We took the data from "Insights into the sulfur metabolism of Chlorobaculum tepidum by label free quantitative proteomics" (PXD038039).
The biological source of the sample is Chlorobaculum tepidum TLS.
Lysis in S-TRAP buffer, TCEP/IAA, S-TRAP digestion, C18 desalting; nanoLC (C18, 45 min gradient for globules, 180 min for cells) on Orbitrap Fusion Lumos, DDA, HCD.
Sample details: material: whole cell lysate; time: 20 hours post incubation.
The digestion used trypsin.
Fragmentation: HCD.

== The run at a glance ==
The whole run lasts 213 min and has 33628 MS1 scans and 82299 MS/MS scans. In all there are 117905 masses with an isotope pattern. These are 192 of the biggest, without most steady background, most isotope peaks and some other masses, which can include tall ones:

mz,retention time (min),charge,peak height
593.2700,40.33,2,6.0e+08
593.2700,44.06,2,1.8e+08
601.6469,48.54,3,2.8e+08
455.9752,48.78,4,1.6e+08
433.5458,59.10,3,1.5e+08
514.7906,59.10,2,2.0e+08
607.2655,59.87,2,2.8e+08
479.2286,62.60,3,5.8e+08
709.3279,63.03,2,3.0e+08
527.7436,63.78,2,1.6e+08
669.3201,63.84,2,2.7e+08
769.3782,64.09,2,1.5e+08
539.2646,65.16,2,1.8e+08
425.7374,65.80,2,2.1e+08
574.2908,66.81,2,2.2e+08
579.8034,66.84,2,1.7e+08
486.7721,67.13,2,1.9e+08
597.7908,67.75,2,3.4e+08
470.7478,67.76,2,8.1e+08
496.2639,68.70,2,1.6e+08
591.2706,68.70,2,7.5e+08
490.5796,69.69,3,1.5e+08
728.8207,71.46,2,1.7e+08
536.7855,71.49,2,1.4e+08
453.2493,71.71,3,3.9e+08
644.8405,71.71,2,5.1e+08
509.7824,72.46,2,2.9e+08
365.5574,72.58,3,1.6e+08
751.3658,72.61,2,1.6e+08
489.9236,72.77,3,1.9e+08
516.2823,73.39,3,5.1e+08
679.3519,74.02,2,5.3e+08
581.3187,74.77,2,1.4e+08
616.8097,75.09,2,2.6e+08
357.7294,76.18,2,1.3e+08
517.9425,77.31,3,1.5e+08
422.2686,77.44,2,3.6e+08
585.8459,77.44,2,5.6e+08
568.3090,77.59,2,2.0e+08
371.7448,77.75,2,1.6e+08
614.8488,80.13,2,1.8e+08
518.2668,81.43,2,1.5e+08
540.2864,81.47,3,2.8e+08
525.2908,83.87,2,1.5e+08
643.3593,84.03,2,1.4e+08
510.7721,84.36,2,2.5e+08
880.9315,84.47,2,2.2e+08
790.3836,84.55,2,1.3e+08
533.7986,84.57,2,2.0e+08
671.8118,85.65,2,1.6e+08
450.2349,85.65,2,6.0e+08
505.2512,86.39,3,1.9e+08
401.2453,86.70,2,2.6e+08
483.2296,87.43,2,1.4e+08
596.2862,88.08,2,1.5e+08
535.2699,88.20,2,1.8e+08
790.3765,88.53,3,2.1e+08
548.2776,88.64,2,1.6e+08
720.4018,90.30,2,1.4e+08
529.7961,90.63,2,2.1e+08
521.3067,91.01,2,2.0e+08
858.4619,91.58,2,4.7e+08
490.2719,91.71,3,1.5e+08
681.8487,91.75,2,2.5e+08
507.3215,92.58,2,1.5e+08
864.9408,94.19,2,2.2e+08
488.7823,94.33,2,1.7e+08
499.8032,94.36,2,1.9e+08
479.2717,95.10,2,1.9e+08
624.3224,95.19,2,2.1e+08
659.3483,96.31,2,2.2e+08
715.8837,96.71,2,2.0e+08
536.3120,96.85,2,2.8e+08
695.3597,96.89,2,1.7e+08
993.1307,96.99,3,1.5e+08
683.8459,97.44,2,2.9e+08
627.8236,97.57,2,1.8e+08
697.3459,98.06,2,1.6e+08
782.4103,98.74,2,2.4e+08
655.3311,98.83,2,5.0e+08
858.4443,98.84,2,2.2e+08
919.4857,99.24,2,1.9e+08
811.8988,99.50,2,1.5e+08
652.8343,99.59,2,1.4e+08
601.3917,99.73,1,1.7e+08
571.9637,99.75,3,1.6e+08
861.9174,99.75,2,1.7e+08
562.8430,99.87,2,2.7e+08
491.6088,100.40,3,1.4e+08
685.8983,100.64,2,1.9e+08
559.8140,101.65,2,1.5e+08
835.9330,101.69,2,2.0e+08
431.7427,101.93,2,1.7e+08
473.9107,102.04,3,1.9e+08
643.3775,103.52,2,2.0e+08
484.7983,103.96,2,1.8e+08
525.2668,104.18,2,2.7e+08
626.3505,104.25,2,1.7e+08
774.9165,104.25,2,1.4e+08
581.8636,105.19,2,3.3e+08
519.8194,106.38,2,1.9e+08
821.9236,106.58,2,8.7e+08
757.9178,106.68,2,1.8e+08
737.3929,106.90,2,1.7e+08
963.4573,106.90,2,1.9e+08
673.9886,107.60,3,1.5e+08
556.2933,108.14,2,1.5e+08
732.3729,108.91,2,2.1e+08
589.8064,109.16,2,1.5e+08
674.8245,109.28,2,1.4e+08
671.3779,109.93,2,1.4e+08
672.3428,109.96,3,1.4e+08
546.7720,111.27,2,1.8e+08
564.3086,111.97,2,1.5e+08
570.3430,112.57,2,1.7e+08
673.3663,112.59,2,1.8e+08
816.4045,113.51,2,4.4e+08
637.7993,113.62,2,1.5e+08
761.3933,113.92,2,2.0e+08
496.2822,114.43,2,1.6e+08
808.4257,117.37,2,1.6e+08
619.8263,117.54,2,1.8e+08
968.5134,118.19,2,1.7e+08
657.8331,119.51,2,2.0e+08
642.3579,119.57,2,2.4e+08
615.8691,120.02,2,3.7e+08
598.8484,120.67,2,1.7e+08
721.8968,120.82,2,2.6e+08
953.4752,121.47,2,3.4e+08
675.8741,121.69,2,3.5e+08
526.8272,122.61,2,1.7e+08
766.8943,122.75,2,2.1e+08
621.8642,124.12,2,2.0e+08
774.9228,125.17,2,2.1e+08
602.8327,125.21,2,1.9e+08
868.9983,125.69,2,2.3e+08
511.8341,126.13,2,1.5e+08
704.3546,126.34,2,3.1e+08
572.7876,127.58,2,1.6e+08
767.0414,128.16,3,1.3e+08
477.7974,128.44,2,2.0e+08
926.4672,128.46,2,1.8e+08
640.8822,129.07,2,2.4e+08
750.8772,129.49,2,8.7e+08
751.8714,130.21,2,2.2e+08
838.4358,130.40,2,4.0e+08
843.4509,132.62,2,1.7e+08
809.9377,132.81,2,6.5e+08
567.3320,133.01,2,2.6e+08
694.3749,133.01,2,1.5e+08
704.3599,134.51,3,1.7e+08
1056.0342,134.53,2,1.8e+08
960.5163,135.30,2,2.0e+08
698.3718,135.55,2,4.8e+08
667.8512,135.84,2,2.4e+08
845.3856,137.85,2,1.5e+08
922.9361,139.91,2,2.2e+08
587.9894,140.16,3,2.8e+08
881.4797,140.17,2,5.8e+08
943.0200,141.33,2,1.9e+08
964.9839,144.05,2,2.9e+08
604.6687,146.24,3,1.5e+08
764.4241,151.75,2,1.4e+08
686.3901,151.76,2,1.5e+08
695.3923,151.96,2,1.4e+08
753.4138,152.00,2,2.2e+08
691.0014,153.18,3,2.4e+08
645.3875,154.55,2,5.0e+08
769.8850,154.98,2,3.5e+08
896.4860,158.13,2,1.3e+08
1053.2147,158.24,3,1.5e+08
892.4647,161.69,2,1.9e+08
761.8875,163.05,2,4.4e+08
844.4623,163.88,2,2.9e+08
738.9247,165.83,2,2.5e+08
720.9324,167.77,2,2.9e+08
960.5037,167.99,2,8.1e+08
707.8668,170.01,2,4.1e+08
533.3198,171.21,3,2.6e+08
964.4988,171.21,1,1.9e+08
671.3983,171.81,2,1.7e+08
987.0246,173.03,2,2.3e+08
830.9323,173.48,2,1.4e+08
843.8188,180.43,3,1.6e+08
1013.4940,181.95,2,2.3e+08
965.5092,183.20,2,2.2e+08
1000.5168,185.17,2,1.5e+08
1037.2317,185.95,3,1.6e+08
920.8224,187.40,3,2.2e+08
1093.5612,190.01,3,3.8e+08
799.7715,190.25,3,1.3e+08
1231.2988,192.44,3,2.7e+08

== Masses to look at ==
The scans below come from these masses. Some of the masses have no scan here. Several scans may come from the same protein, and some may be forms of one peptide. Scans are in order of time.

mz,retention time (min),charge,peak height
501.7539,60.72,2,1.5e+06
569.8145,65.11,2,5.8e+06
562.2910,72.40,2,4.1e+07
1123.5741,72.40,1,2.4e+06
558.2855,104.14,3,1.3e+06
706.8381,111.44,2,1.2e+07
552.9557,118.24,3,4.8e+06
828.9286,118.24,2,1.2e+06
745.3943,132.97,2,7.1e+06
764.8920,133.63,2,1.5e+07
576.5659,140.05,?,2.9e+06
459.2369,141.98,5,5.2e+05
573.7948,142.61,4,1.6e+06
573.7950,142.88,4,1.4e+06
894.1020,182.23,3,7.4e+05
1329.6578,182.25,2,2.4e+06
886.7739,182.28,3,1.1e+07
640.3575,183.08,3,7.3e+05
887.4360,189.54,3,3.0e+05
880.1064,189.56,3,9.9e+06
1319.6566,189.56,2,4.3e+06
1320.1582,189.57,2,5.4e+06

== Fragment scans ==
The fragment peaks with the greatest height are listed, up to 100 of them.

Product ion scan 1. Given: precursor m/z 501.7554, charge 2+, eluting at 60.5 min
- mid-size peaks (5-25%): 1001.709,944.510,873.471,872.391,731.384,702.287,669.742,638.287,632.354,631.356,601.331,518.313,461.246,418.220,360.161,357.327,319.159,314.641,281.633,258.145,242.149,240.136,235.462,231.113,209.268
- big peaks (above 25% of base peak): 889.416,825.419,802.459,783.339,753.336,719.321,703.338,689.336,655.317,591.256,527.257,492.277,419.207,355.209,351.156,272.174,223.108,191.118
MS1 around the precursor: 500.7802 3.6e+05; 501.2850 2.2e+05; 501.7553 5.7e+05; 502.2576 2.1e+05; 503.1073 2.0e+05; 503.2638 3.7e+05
Top hit: LGIQGDPM[Oxidation]R
Chance of being right: 99%
Protein: magnesium chelatase (CT1955, H2VFJ5)
Fragment matches:
y6-H2O++: 351.156
y3-CH4SO: 355.209
y6++: 360.161
y3: 419.207
y5-CH4SO: 527.257
y5: 591.256
y6-CH4SO: 655.317
y6-NH3: 702.287
y6: 719.321
y8-CH4SO: 825.419
y8-NH3: 872.391
y8: 889.416

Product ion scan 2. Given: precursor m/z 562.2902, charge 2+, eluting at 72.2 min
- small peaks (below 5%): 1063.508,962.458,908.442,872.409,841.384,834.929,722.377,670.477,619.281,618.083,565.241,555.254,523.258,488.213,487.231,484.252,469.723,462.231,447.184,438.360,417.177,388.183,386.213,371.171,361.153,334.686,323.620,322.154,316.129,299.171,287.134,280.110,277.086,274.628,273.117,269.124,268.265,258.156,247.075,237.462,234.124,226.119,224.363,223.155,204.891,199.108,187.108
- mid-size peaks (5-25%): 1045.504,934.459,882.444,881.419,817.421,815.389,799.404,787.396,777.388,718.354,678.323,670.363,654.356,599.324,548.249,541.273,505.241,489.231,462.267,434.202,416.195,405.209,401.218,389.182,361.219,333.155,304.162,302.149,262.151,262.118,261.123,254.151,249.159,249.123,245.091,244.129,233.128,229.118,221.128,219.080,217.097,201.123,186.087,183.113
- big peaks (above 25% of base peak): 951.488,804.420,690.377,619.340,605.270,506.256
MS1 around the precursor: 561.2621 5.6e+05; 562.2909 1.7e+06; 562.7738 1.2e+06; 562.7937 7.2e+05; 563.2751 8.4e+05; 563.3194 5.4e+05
Top hit: ATFNAITTER
Chance of being right: 99%
Protein: magnesium chelatase (CT1955, H2VFJ5)
Fragment matches:
int(NA): 186.087
int(TF-CO): 221.128
int(FN-CO): 234.124
int(TF): 249.123
int(FN): 262.118
y2-NH3: 287.134
int(NAI): 299.171
b3-H2O: 302.149
y2: 304.162
int(FNA): 333.155
y3-NH3: 388.183
y3: 405.209
b4-H2O: 416.195
b4-NH3: 417.177
b4: 434.202
b5-H2O: 487.231
b5-NH3: 488.213
y4-NH3: 489.231
b5: 505.241
y4: 506.256
y5: 619.340
y6: 690.377
y7-NH3: 787.396
y7: 804.420
y8-NH3: 934.459
y8: 951.488
Another precursor seems to contribute: SGVYLGPEM[Oxidation]R (2+), giving b3 244.129, y2 322.154, y4 548.249, y5 605.270, y6 718.354, y7 881.419

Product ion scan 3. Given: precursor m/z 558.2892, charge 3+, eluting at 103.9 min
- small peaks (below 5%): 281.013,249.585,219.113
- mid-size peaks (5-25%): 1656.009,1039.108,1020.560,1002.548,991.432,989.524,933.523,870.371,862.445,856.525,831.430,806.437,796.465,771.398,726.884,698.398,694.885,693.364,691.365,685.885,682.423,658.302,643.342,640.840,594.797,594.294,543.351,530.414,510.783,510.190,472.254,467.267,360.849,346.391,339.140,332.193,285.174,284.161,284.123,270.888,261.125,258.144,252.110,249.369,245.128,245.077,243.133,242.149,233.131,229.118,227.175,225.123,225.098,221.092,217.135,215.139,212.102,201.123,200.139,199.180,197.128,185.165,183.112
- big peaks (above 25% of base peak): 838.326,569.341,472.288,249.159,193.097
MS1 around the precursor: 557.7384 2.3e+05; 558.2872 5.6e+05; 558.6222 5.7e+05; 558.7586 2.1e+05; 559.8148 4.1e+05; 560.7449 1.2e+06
Top hit: GYATM[Oxidation]ISHNIPPLSR
Chance of being right: 99%
Protein: magnesium chelatase (CT1955, H2VFJ5)
Fragment matches:
int(IS-H2O): 183.112
a2: 193.097
int(IS): 201.123
b2: 221.092
int(SH): 225.098
int(M[Oxidation]I-CO): 233.131
int(HN): 252.110
int(M[Oxidation]I): 261.125
y5++: 285.174
int(SHN): 339.140
y8++: 467.267
y4: 472.288
y9++: 510.783
y5: 569.341
y11++: 640.840
y6: 682.423
y12++: 691.365
y13-CH4SO++: 694.885
y13++: 726.884
y7: 796.465
y8: 933.523
b9: 991.432
y9-H2O: 1002.548
y9: 1020.560

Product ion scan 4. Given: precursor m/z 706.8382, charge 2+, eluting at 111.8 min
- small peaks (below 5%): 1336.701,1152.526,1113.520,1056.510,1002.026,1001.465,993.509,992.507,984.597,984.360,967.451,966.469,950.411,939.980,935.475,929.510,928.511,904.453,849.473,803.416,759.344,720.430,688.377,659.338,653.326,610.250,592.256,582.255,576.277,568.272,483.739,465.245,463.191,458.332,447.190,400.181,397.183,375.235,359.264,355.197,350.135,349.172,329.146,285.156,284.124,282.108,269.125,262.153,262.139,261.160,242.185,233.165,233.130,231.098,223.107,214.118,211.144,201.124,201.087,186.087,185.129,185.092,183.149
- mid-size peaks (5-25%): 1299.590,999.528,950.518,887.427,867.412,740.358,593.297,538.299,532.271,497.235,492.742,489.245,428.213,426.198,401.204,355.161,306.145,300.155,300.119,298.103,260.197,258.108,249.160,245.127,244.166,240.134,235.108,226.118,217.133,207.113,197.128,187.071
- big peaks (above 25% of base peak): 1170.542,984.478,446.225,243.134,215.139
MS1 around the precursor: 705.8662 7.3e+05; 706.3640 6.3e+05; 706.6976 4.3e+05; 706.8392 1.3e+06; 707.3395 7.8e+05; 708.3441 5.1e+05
Top hit: LEGEPFSDYISR
Chance of being right: 99%
Protein: magnesium chelatase (CT1955, H2VFJ5)
Fragment matches:
int(EG): 187.071
int(IS): 201.124
int(FS-CO): 207.113
a2: 215.139
int(FS): 235.108
b2: 243.134
y2-NH3: 245.127
y2: 262.153
int(GEP): 284.124
b3: 300.155
int(FSD): 350.135
y3: 375.235
int(PFSD): 447.190
y8-H2O++: 483.739
y8++: 492.742
y4: 538.299
int(PFSDY): 610.250
y5: 653.326
y6: 740.358
y7: 887.427
y8-H2O: 966.469
y8-NH3: 967.451
y8: 984.478
y9: 1113.520
y10-H2O: 1152.526
y10: 1170.542
y11: 1299.590

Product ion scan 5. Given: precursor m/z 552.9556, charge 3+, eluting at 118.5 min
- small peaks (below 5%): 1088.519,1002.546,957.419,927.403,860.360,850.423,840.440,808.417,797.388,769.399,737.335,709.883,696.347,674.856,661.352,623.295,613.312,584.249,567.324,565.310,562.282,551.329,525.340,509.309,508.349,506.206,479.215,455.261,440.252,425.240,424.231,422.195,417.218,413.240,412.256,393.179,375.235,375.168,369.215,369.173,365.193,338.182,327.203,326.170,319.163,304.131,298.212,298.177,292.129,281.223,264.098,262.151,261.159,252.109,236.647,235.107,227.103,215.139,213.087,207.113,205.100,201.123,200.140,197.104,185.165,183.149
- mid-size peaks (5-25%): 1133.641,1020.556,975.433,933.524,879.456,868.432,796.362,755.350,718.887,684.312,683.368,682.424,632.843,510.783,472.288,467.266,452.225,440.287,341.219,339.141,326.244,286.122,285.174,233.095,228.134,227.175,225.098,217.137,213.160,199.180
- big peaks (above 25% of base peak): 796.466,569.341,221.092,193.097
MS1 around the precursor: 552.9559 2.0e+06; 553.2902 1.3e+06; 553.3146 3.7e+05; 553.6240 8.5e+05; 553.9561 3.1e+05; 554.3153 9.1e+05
Against scan 3, this peptide measures about 16.00 Da lighter. Shared peaks include scan 3's y5, y5++, y6, y7, y8, y8++, y9 and y9++. Shifted by that mass, divided by the ion's charge: scan 3's b9 to 975.433, y11++ to 632.843, y12++ to 683.368, y13++ to 718.887.
Top hit: GYATMISHNIPPLSR
Chance of being right: 99%
Protein: magnesium chelatase (CT1955, H2VFJ5)
Fragment matches:
a2: 193.097
int(SH-CO): 197.104
int(IS): 201.123
int(TM-CO): 205.100
int(YA-CO): 207.113
b2: 221.092
int(SH): 225.098
y4-NH3++: 228.134
int(TM): 233.095
int(YA): 235.107
y4++: 236.647
int(HN): 252.109
y2: 262.151
y5++: 285.174
int(ATM-H2O): 286.122
b3: 292.129
int(PLS): 298.177
int(ATM): 304.131
int(ISH): 338.182
int(SHN): 339.141
int(HNI): 365.193
b4-H2O: 375.168
y3: 375.235
b4: 393.179
int(ATMI): 417.218
b8-H2O++: 422.195
int(ISHN): 452.225
y4-NH3: 455.261
y8++: 467.266
y4: 472.288
b9-H2O++: 479.215
b5-H2O: 506.206
y9++: 510.783
y5-H2O: 551.329
y10++: 567.324
y5: 569.341
y11++: 632.843
y12-NH3++: 674.856
y6: 682.424
y12++: 683.368
y13-H2O++: 709.883
y13++: 718.887
y7: 796.466
y8: 933.524
b9-H2O: 957.419
b9: 975.433
y9-H2O: 1002.546
y9: 1020.556
b10: 1088.519
y10: 1133.641
Another precursor seems to contribute: LLAFVGSVDGK (2+), giving b2 227.175, b3 298.212, y3 319.163, y6 562.282, y7 661.352, y8 808.417, y9 879.456

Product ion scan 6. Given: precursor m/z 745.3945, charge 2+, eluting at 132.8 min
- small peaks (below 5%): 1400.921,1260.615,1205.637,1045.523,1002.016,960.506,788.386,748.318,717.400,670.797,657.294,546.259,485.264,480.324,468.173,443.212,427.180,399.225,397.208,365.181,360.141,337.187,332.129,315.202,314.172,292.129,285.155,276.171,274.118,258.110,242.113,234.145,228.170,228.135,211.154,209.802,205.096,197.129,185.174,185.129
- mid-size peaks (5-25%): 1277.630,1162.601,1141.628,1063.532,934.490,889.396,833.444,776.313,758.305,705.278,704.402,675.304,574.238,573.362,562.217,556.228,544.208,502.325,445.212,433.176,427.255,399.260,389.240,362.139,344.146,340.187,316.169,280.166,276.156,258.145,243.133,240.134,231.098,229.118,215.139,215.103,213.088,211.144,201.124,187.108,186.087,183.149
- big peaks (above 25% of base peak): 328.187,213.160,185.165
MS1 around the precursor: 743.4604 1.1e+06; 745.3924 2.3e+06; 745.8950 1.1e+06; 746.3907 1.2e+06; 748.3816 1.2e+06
Top hit: IVDVETEMAIIEK
Chance of being right: 99%
Protein: magnesium chelatase (CT1955, H2VFJ5)
Fragment matches:
int(AI): 185.129
a2: 185.165
int(VD-CO): 187.108
int(VE-CO): 201.124
int(ET-H2O): 213.088
b2: 213.160
int(VD): 215.103
int(IE-CO): 215.139
int(VE): 229.118
int(ET): 231.098
int(IE): 243.133
y2-H2O: 258.145
y2: 276.156
int(VDV): 314.172
int(MAI): 316.169
b3: 328.187
int(EMA): 332.129
int(DVE): 344.146
int(ETE): 360.141
int(TEM): 362.139
y3: 389.240
a4: 399.260
b4: 427.255
int(TEMA): 433.176
int(VDVE): 443.212
int(EMAI): 445.212
y4: 502.325
y5: 573.362
y6: 704.402
y7: 833.444
y8: 934.490
y9-H2O: 1045.523
y9: 1063.532
y10: 1162.601
y11-NH3: 1260.615
y11: 1277.630

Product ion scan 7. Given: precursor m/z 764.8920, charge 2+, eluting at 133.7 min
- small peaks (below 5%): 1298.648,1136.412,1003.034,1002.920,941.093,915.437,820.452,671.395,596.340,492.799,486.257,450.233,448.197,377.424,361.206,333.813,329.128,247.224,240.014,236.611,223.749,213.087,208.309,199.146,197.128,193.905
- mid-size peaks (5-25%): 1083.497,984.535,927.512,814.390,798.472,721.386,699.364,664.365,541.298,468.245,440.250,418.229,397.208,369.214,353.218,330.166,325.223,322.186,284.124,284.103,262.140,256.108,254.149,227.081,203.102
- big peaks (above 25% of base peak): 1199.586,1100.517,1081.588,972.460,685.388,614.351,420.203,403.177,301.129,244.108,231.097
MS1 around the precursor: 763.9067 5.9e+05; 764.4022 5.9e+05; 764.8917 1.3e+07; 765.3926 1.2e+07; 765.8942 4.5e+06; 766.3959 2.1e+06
Top hit: WGGFPGEIAPVGVDK
Chance of being right: 99%
Protein: magnesium chelatase (CT1955, H2VFJ5)
Fragment matches:
int(PV): 197.128
b2: 244.108
int(PVG): 254.149
y2: 262.140
int(PGE): 284.124
b3: 301.129
int(PVGV): 353.218
y3: 361.206
int(PGEI): 397.208
y4: 418.229
a4: 420.203
b4: 448.197
int(PGEIA): 468.245
y11++: 541.298
y6-H2O: 596.340
y6: 614.351
y7: 685.388
y8: 798.472
b9: 915.437
y9: 927.512
y10: 984.535
y11: 1081.588

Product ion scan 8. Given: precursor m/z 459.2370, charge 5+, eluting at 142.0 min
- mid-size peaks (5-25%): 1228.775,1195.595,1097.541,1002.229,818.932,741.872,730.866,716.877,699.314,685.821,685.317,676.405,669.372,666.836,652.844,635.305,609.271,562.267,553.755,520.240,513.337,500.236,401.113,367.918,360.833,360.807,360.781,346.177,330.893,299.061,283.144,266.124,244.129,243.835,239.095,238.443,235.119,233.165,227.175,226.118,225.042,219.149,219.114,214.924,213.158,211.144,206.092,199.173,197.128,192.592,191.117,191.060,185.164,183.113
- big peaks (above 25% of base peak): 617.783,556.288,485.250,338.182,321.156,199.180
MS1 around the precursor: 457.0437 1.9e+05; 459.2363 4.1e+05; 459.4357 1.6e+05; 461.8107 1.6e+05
Top hit: LLFDKENTPHHQYIAFYR
Chance of being right: 90%
Protein: magnesium chelatase (CT1955, H2VFJ5)
Fragment matches:
int(AF-CO): 191.117
a2: 199.180
int(AF): 219.114
b2: 227.175
int(PH): 235.119
int(DK): 244.129
int(HQ): 266.124
y2-NH3: 321.156
y2: 338.182
y3: 485.250
int(PHHQ): 500.236
int(FDKE): 520.240
y4: 556.288
b11++: 666.836
y5: 669.372
b12++: 730.866
y8: 1097.541

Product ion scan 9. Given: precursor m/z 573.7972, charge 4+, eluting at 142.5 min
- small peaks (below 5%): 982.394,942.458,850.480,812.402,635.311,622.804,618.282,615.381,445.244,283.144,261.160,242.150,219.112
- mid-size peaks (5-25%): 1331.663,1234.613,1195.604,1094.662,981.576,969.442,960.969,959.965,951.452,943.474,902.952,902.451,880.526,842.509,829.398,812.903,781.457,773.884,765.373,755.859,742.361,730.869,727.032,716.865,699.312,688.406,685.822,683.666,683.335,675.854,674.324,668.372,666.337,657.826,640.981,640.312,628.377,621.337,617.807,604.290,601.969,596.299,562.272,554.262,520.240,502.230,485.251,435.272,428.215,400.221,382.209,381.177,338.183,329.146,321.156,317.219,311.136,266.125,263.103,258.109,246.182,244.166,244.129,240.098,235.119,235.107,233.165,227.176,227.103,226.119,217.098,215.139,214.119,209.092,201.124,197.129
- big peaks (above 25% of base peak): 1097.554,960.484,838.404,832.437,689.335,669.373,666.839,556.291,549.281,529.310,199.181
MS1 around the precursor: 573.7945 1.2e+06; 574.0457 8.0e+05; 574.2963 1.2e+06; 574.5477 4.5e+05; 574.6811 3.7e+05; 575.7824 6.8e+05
The same neutral mass as scan 8, at another charge. Recurring here: that scan's b2, b11++, b12++, y2, y3, y4, y5 and y8.
Top hit: LLFDKENTPHHQYIAFYR
Chance of being right: 99%
Protein: magnesium chelatase (CT1955, H2VFJ5)
Fragment matches:
a2: 199.181
int(AF): 219.112
b2: 227.176
int(LF-CO): 233.165
int(FD-CO): 235.107
int(PH): 235.119
int(DK): 244.129
int(LF): 261.160
int(FD): 263.103
int(HQ): 266.125
y2-NH3: 321.156
y2: 338.183
y3: 485.251
int(FDKE): 520.240
y8++: 549.281
y4: 556.291
y14+++: 601.969
y9++: 617.807
y15+++: 640.312
y10++: 666.337
b11++: 666.839
y5: 669.373
y16+++: 689.335
y11++: 716.865
y17+++: 727.032
b12++: 730.869
y12-NH3++: 765.373
y12++: 773.884
b13++: 812.402
b13++ 13C: 812.903
y13-H2O++: 829.398
y6: 832.437
y13++: 838.404
y14++: 902.451
y14++ 13C: 902.952
y15-NH3++: 951.452
y15++: 959.965
y8: 1097.554
b10: 1195.604
y9: 1234.613
y10: 1331.663

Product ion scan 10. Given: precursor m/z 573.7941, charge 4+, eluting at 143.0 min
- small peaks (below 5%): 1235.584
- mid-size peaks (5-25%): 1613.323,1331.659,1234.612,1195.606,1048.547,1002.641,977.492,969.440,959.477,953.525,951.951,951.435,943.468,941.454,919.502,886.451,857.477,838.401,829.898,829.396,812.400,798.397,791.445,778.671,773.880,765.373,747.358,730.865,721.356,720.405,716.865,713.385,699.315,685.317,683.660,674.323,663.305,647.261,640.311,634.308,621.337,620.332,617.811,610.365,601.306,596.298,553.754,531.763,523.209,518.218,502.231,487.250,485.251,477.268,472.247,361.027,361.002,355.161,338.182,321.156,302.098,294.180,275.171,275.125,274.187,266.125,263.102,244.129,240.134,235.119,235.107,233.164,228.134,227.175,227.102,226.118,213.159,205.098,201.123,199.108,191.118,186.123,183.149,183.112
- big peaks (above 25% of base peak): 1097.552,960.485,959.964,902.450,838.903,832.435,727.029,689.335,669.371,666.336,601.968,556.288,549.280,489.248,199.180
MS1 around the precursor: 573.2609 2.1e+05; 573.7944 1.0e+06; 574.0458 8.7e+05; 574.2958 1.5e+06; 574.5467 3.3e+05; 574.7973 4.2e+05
The same neutral mass as scan 8, at another charge. The peaks in common include that scan's b2, b12++, y2, y3, y4, y5 and y8.
Top hit: LLFDKENTPHHQYIAFYR
Chance of being right: 99%
Protein: magnesium chelatase (CT1955, H2VFJ5)
Fragment matches:
int(TP): 199.108
a2: 199.180
b2: 227.175
int(FD-CO): 235.107
int(PH): 235.119
int(DK): 244.129
int(FD): 263.102
int(HQ): 266.125
int(HH): 275.125
y2-NH3: 321.156
y2: 338.182
b8-H2O++: 472.247
y3: 485.251
y8++: 549.280
y4: 556.288
y14+++: 601.968
y9++: 617.811
y15+++: 640.311
y10++: 666.336
y5: 669.371
y16+++: 689.335
y11++: 716.865
y17+++: 727.029
b12++: 730.865
y12-NH3++: 765.373
y12++: 773.880
b13++: 812.400
y13-H2O++: 829.396
y6: 832.435
y13++: 838.401
y13++ 13C: 838.903
y14++: 902.450
y7-NH3: 943.468
y15++: 959.964
y7: 960.485
y8: 1097.552
b10: 1195.606
y9: 1234.612
y10: 1331.659

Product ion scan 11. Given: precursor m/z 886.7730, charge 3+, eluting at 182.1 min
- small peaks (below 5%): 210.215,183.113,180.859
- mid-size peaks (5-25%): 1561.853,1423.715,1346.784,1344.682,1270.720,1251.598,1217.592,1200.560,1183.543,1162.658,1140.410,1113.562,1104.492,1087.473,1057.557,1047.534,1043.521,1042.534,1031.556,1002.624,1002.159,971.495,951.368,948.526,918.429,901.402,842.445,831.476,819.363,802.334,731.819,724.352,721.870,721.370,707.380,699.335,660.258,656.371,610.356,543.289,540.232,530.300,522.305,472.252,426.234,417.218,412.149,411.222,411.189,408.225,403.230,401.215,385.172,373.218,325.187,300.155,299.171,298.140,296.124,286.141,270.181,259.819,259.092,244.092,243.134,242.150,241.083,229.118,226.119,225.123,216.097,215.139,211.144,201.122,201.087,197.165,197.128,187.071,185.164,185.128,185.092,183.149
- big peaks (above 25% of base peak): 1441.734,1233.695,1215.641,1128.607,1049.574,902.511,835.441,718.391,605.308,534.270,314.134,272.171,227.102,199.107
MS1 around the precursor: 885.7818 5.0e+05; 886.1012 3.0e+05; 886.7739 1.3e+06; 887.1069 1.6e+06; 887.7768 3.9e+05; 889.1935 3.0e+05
Top hit: LQNEGYNVGELPESPEALLAMLDR
Chance of being right: 99%
Protein: magnesium chelatase (CT1955, H2VFJ5)
Fragment matches:
b2-NH3: 225.123
b2: 242.150
int(VGE): 286.141
int(PES-H2O): 296.124
int(PEA): 298.140
int(GEL): 300.155
int(PES): 314.134
int(SPEA): 385.172
y3: 403.230
int(PESP): 411.189
int(PEAL): 411.222
y4: 534.270
int(PESPE): 540.232
y5: 605.308
y6: 718.391
y13++: 721.370
y13++ 13C: 721.870
b7-NH3: 802.334
b7: 819.363
y7: 831.476
b8-NH3: 901.402
y8: 902.511
b8: 918.429
y9: 1031.556
b10-NH3: 1087.473
b10: 1104.492
y10: 1128.607
b11-NH3: 1200.560
y11: 1215.641
y12: 1344.682
y13-H2O: 1423.715
y13: 1441.734

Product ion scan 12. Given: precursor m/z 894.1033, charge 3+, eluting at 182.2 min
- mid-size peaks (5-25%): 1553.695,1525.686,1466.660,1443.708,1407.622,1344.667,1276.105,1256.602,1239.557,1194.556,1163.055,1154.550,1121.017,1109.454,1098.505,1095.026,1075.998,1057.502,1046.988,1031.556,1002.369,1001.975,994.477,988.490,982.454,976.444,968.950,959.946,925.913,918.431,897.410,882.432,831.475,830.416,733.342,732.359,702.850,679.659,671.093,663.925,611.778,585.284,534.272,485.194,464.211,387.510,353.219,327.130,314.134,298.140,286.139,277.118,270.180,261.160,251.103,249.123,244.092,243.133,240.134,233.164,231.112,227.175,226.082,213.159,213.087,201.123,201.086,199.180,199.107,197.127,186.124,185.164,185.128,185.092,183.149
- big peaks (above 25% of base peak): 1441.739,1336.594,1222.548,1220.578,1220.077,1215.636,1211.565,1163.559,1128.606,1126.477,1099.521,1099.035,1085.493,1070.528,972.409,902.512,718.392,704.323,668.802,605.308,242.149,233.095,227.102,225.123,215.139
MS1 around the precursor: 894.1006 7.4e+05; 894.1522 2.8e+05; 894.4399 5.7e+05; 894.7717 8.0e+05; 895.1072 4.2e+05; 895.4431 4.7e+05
Relative to scan 11, the neutral mass is about 21.99 Da heavier. The peaks in common include that scan's y5, y6, y7, y8, y9, y10, y11 and y13. Shifted by that mass: that scan's b10 to 1126.477.
Top hit: LQNEGYNVGELPESPEALLAMLDR + a sodium ion in place of a proton (+21.982 Da) (site open)
Chance of being right: 90%
Protein: magnesium chelatase (CT1955, H2VFJ5)
Fragment matches:
b2-NH3: 225.123
b2: 242.149
int(PEA): 298.140
int(PES): 314.134
y4: 534.272
y5: 605.308
y6: 718.392
y7: 831.475
y8: 902.512
b8: 918.431
y18++: 988.490
y9: 1031.556
b10-NH3: 1109.454
b10: 1126.477
y10: 1128.606
y21-NH3++: 1154.550
y21++: 1163.055
y21++ 13C: 1163.559
y22-NH3++: 1211.565
y11: 1215.636
y22++: 1220.077
y22++ 13C: 1220.578
b11: 1239.557
y13: 1441.739

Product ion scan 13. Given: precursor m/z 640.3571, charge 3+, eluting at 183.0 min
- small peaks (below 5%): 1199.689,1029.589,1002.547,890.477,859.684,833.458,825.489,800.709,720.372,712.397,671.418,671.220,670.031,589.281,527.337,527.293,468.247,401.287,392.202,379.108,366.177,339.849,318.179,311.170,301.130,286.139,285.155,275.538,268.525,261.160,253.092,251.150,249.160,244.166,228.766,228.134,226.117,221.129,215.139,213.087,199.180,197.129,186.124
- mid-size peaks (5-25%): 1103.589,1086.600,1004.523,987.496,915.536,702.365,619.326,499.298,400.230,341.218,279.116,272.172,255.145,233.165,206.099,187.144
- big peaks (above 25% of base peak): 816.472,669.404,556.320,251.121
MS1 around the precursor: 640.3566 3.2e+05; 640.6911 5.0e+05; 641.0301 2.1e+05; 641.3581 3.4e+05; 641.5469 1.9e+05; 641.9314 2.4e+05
Top hit: MFLGGLTLGNVFIGVQPR
Chance of being right: 99%
Protein: magnesium chelatase (CT1955, H2VFJ5)
Fragment matches:
int(LT-CO): 187.144
int(LT-H2O): 197.129
int(LT): 215.139
int(QP): 226.117
int(VQ): 228.134
int(FL-CO): 233.165
a2: 251.121
y2-NH3: 255.145
int(FL): 261.160
y2: 272.172
b2: 279.116
int(LGN): 285.155
int(FLG): 318.179
int(LGGL): 341.218
b3: 392.202
y3: 400.230
y4: 499.298
y5: 556.320
b6: 619.326
y6: 669.404
b7-H2O: 702.365
b7: 720.372
y7: 816.472
b8: 833.458
b9: 890.477
y8: 915.536
b10-NH3: 987.496
b10: 1004.523
y9: 1029.589
y10: 1086.600
b11: 1103.589
y11: 1199.689

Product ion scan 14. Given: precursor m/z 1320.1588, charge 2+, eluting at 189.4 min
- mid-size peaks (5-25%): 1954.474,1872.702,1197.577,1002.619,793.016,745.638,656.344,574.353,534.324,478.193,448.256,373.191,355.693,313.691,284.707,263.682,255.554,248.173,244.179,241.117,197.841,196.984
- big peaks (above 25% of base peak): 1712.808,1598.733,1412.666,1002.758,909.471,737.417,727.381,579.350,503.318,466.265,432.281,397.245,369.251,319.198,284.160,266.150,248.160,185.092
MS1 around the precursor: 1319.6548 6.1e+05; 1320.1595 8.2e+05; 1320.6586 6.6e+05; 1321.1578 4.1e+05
Top hit: SLPSVIMQAIGESETWGDYAALATK at M+1
Chance of being right: 85%
Protein: magnesium chelatase (CT1955, H2VFJ5)
Fragment matches:
y2: 248.160
int(PSV-H2O): 266.150
int(PSV): 284.160
y3: 319.198
int(IMQ): 373.191
int(LPSV): 397.245
y4: 432.281
b5-H2O: 466.265
y5: 503.318
y6: 574.353
b6-H2O: 579.350
int(PSVIMQ): 656.344
y7: 737.417
y9: 909.471
y13: 1412.666
y15: 1598.733
b16-NH3: 1712.808

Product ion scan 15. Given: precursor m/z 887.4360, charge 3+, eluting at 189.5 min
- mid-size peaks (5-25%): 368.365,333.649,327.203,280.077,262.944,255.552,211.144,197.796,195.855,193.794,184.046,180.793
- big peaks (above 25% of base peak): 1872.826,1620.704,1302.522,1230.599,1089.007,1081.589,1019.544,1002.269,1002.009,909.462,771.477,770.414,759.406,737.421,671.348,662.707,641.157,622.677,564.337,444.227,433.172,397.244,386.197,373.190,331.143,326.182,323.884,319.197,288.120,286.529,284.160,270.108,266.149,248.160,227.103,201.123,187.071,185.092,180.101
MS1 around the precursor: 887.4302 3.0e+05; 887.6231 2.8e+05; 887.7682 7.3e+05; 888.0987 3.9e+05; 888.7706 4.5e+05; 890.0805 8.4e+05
Top hit: SLPSVIMQAIGESETWGDYAALATK and a sodium ion in place of a proton (+21.982 Da), position not fixed by the fragments
Chance of being right: 40%
Protein: magnesium chelatase (CT1955, H2VFJ5), if the peptide is right
Fragment matches:
b2: 201.123
y2: 248.160
int(PSV-H2O): 266.149
int(PSV): 284.160
y3: 319.197
int(AALA): 327.203
int(MQA): 331.143
int(IMQ): 373.190
int(LPSV): 397.244
int(IMQA): 444.227
y7: 737.421
y9: 909.462
y20++: 1089.007
y23++: 1230.599
y15: 1620.704

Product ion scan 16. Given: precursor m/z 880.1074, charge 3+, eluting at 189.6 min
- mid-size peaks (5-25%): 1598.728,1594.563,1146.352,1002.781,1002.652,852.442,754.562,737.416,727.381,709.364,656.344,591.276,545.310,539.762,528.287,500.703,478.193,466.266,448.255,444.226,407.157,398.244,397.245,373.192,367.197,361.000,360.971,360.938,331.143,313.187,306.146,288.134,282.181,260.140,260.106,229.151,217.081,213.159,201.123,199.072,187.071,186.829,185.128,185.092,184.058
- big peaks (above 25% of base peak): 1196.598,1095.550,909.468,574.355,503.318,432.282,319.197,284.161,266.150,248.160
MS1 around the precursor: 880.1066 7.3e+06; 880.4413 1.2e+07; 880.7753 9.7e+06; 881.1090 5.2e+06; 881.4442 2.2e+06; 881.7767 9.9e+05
Top hit: SLPSVIMQAIGESETWGDYAALATK
Chance of being right: 99%
Protein: magnesium chelatase (CT1955, H2VFJ5)
Fragment matches:
int(PS): 185.092
int(AI): 185.128
int(GE): 187.071
int(ES-H2O): 199.072
b2: 201.123
int(VI): 213.159
int(ES): 217.081
y2: 248.160
int(MQ): 260.106
int(TW-CO): 260.140
int(PSV-H2O): 266.150
int(PSV): 284.161
int(TW): 288.134
int(YAA): 306.146
int(QAI): 313.187
y3: 319.197
int(MQA): 331.143
b4-H2O: 367.197
int(IMQ): 373.192
int(LPSV): 397.245
int(GDYA): 407.157
y4: 432.282
int(IMQA): 444.226
b5-H2O: 466.266
y5: 503.318
int(PSVIM): 528.287
y10-NH3++: 539.762
y6: 574.355
int(PSVIMQ): 656.344
y7: 737.416
y8: 852.442
y9: 909.468
y10: 1095.550
y11: 1196.598
y15: 1598.728

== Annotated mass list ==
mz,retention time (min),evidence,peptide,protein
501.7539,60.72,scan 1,LGIQGDPM[Oxidation]R,magnesium chelatase (H2VFJ5)
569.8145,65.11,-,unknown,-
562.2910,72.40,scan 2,ATFNAITTER,magnesium chelatase (H2VFJ5)
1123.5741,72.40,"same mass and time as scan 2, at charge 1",ATFNAITTER,magnesium chelatase (H2VFJ5)
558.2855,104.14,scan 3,GYATM[Oxidation]ISHNIPPLSR,magnesium chelatase (H2VFJ5)
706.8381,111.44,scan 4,LEGEPFSDYISR,magnesium chelatase (H2VFJ5)
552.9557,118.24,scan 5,GYATMISHNIPPLSR,magnesium chelatase (H2VFJ5)
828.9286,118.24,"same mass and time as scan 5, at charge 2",GYATMISHNIPPLSR,magnesium chelatase (H2VFJ5)
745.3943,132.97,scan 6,IVDVETEMAIIEK,magnesium chelatase (H2VFJ5)
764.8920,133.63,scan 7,WGGFPGEIAPVGVDK,magnesium chelatase (H2VFJ5)
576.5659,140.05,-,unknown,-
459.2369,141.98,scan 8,LLFDKENTPHHQYIAFYR,magnesium chelatase (H2VFJ5)
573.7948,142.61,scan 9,LLFDKENTPHHQYIAFYR,magnesium chelatase (H2VFJ5)
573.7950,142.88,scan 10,LLFDKENTPHHQYIAFYR,magnesium chelatase (H2VFJ5)
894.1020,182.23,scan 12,LQNEGYNVGELPESPEALLAMLDR with a sodium ion in place of a proton (+21.982 Da); the site is not settled,magnesium chelatase (H2VFJ5)
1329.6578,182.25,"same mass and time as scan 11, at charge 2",LQNEGYNVGELPESPEALLAMLDR,magnesium chelatase (H2VFJ5)
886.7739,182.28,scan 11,LQNEGYNVGELPESPEALLAMLDR,magnesium chelatase (H2VFJ5)
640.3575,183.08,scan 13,MFLGGLTLGNVFIGVQPR,magnesium chelatase (H2VFJ5)
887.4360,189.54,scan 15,SLPSVIMQAIGESETWGDYAALATK with a sodium ion in place of a proton (+21.982 Da) (unlocalised) (only a guess),"magnesium chelatase (H2VFJ5), if the peptide is right"
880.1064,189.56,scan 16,SLPSVIMQAIGESETWGDYAALATK,magnesium chelatase (H2VFJ5)
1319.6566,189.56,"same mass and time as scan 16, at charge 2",SLPSVIMQAIGESETWGDYAALATK,magnesium chelatase (H2VFJ5)
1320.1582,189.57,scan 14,SLPSVIMQAIGESETWGDYAALATK at M+1,magnesium chelatase (H2VFJ5)

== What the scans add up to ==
- Scans 1, 2, 3, 4, 5, 6, 7, 8, 9, 10, 11, 12, 13, 14 and 16: 10 peptides of magnesium chelatase (CT1955, H2VFJ5). These scans cover residues 468-491, 510-519, 528-587, 651-665, 690-702, 715-726 and 771-795 of its 1295 residues. Scan 15 may belong here too.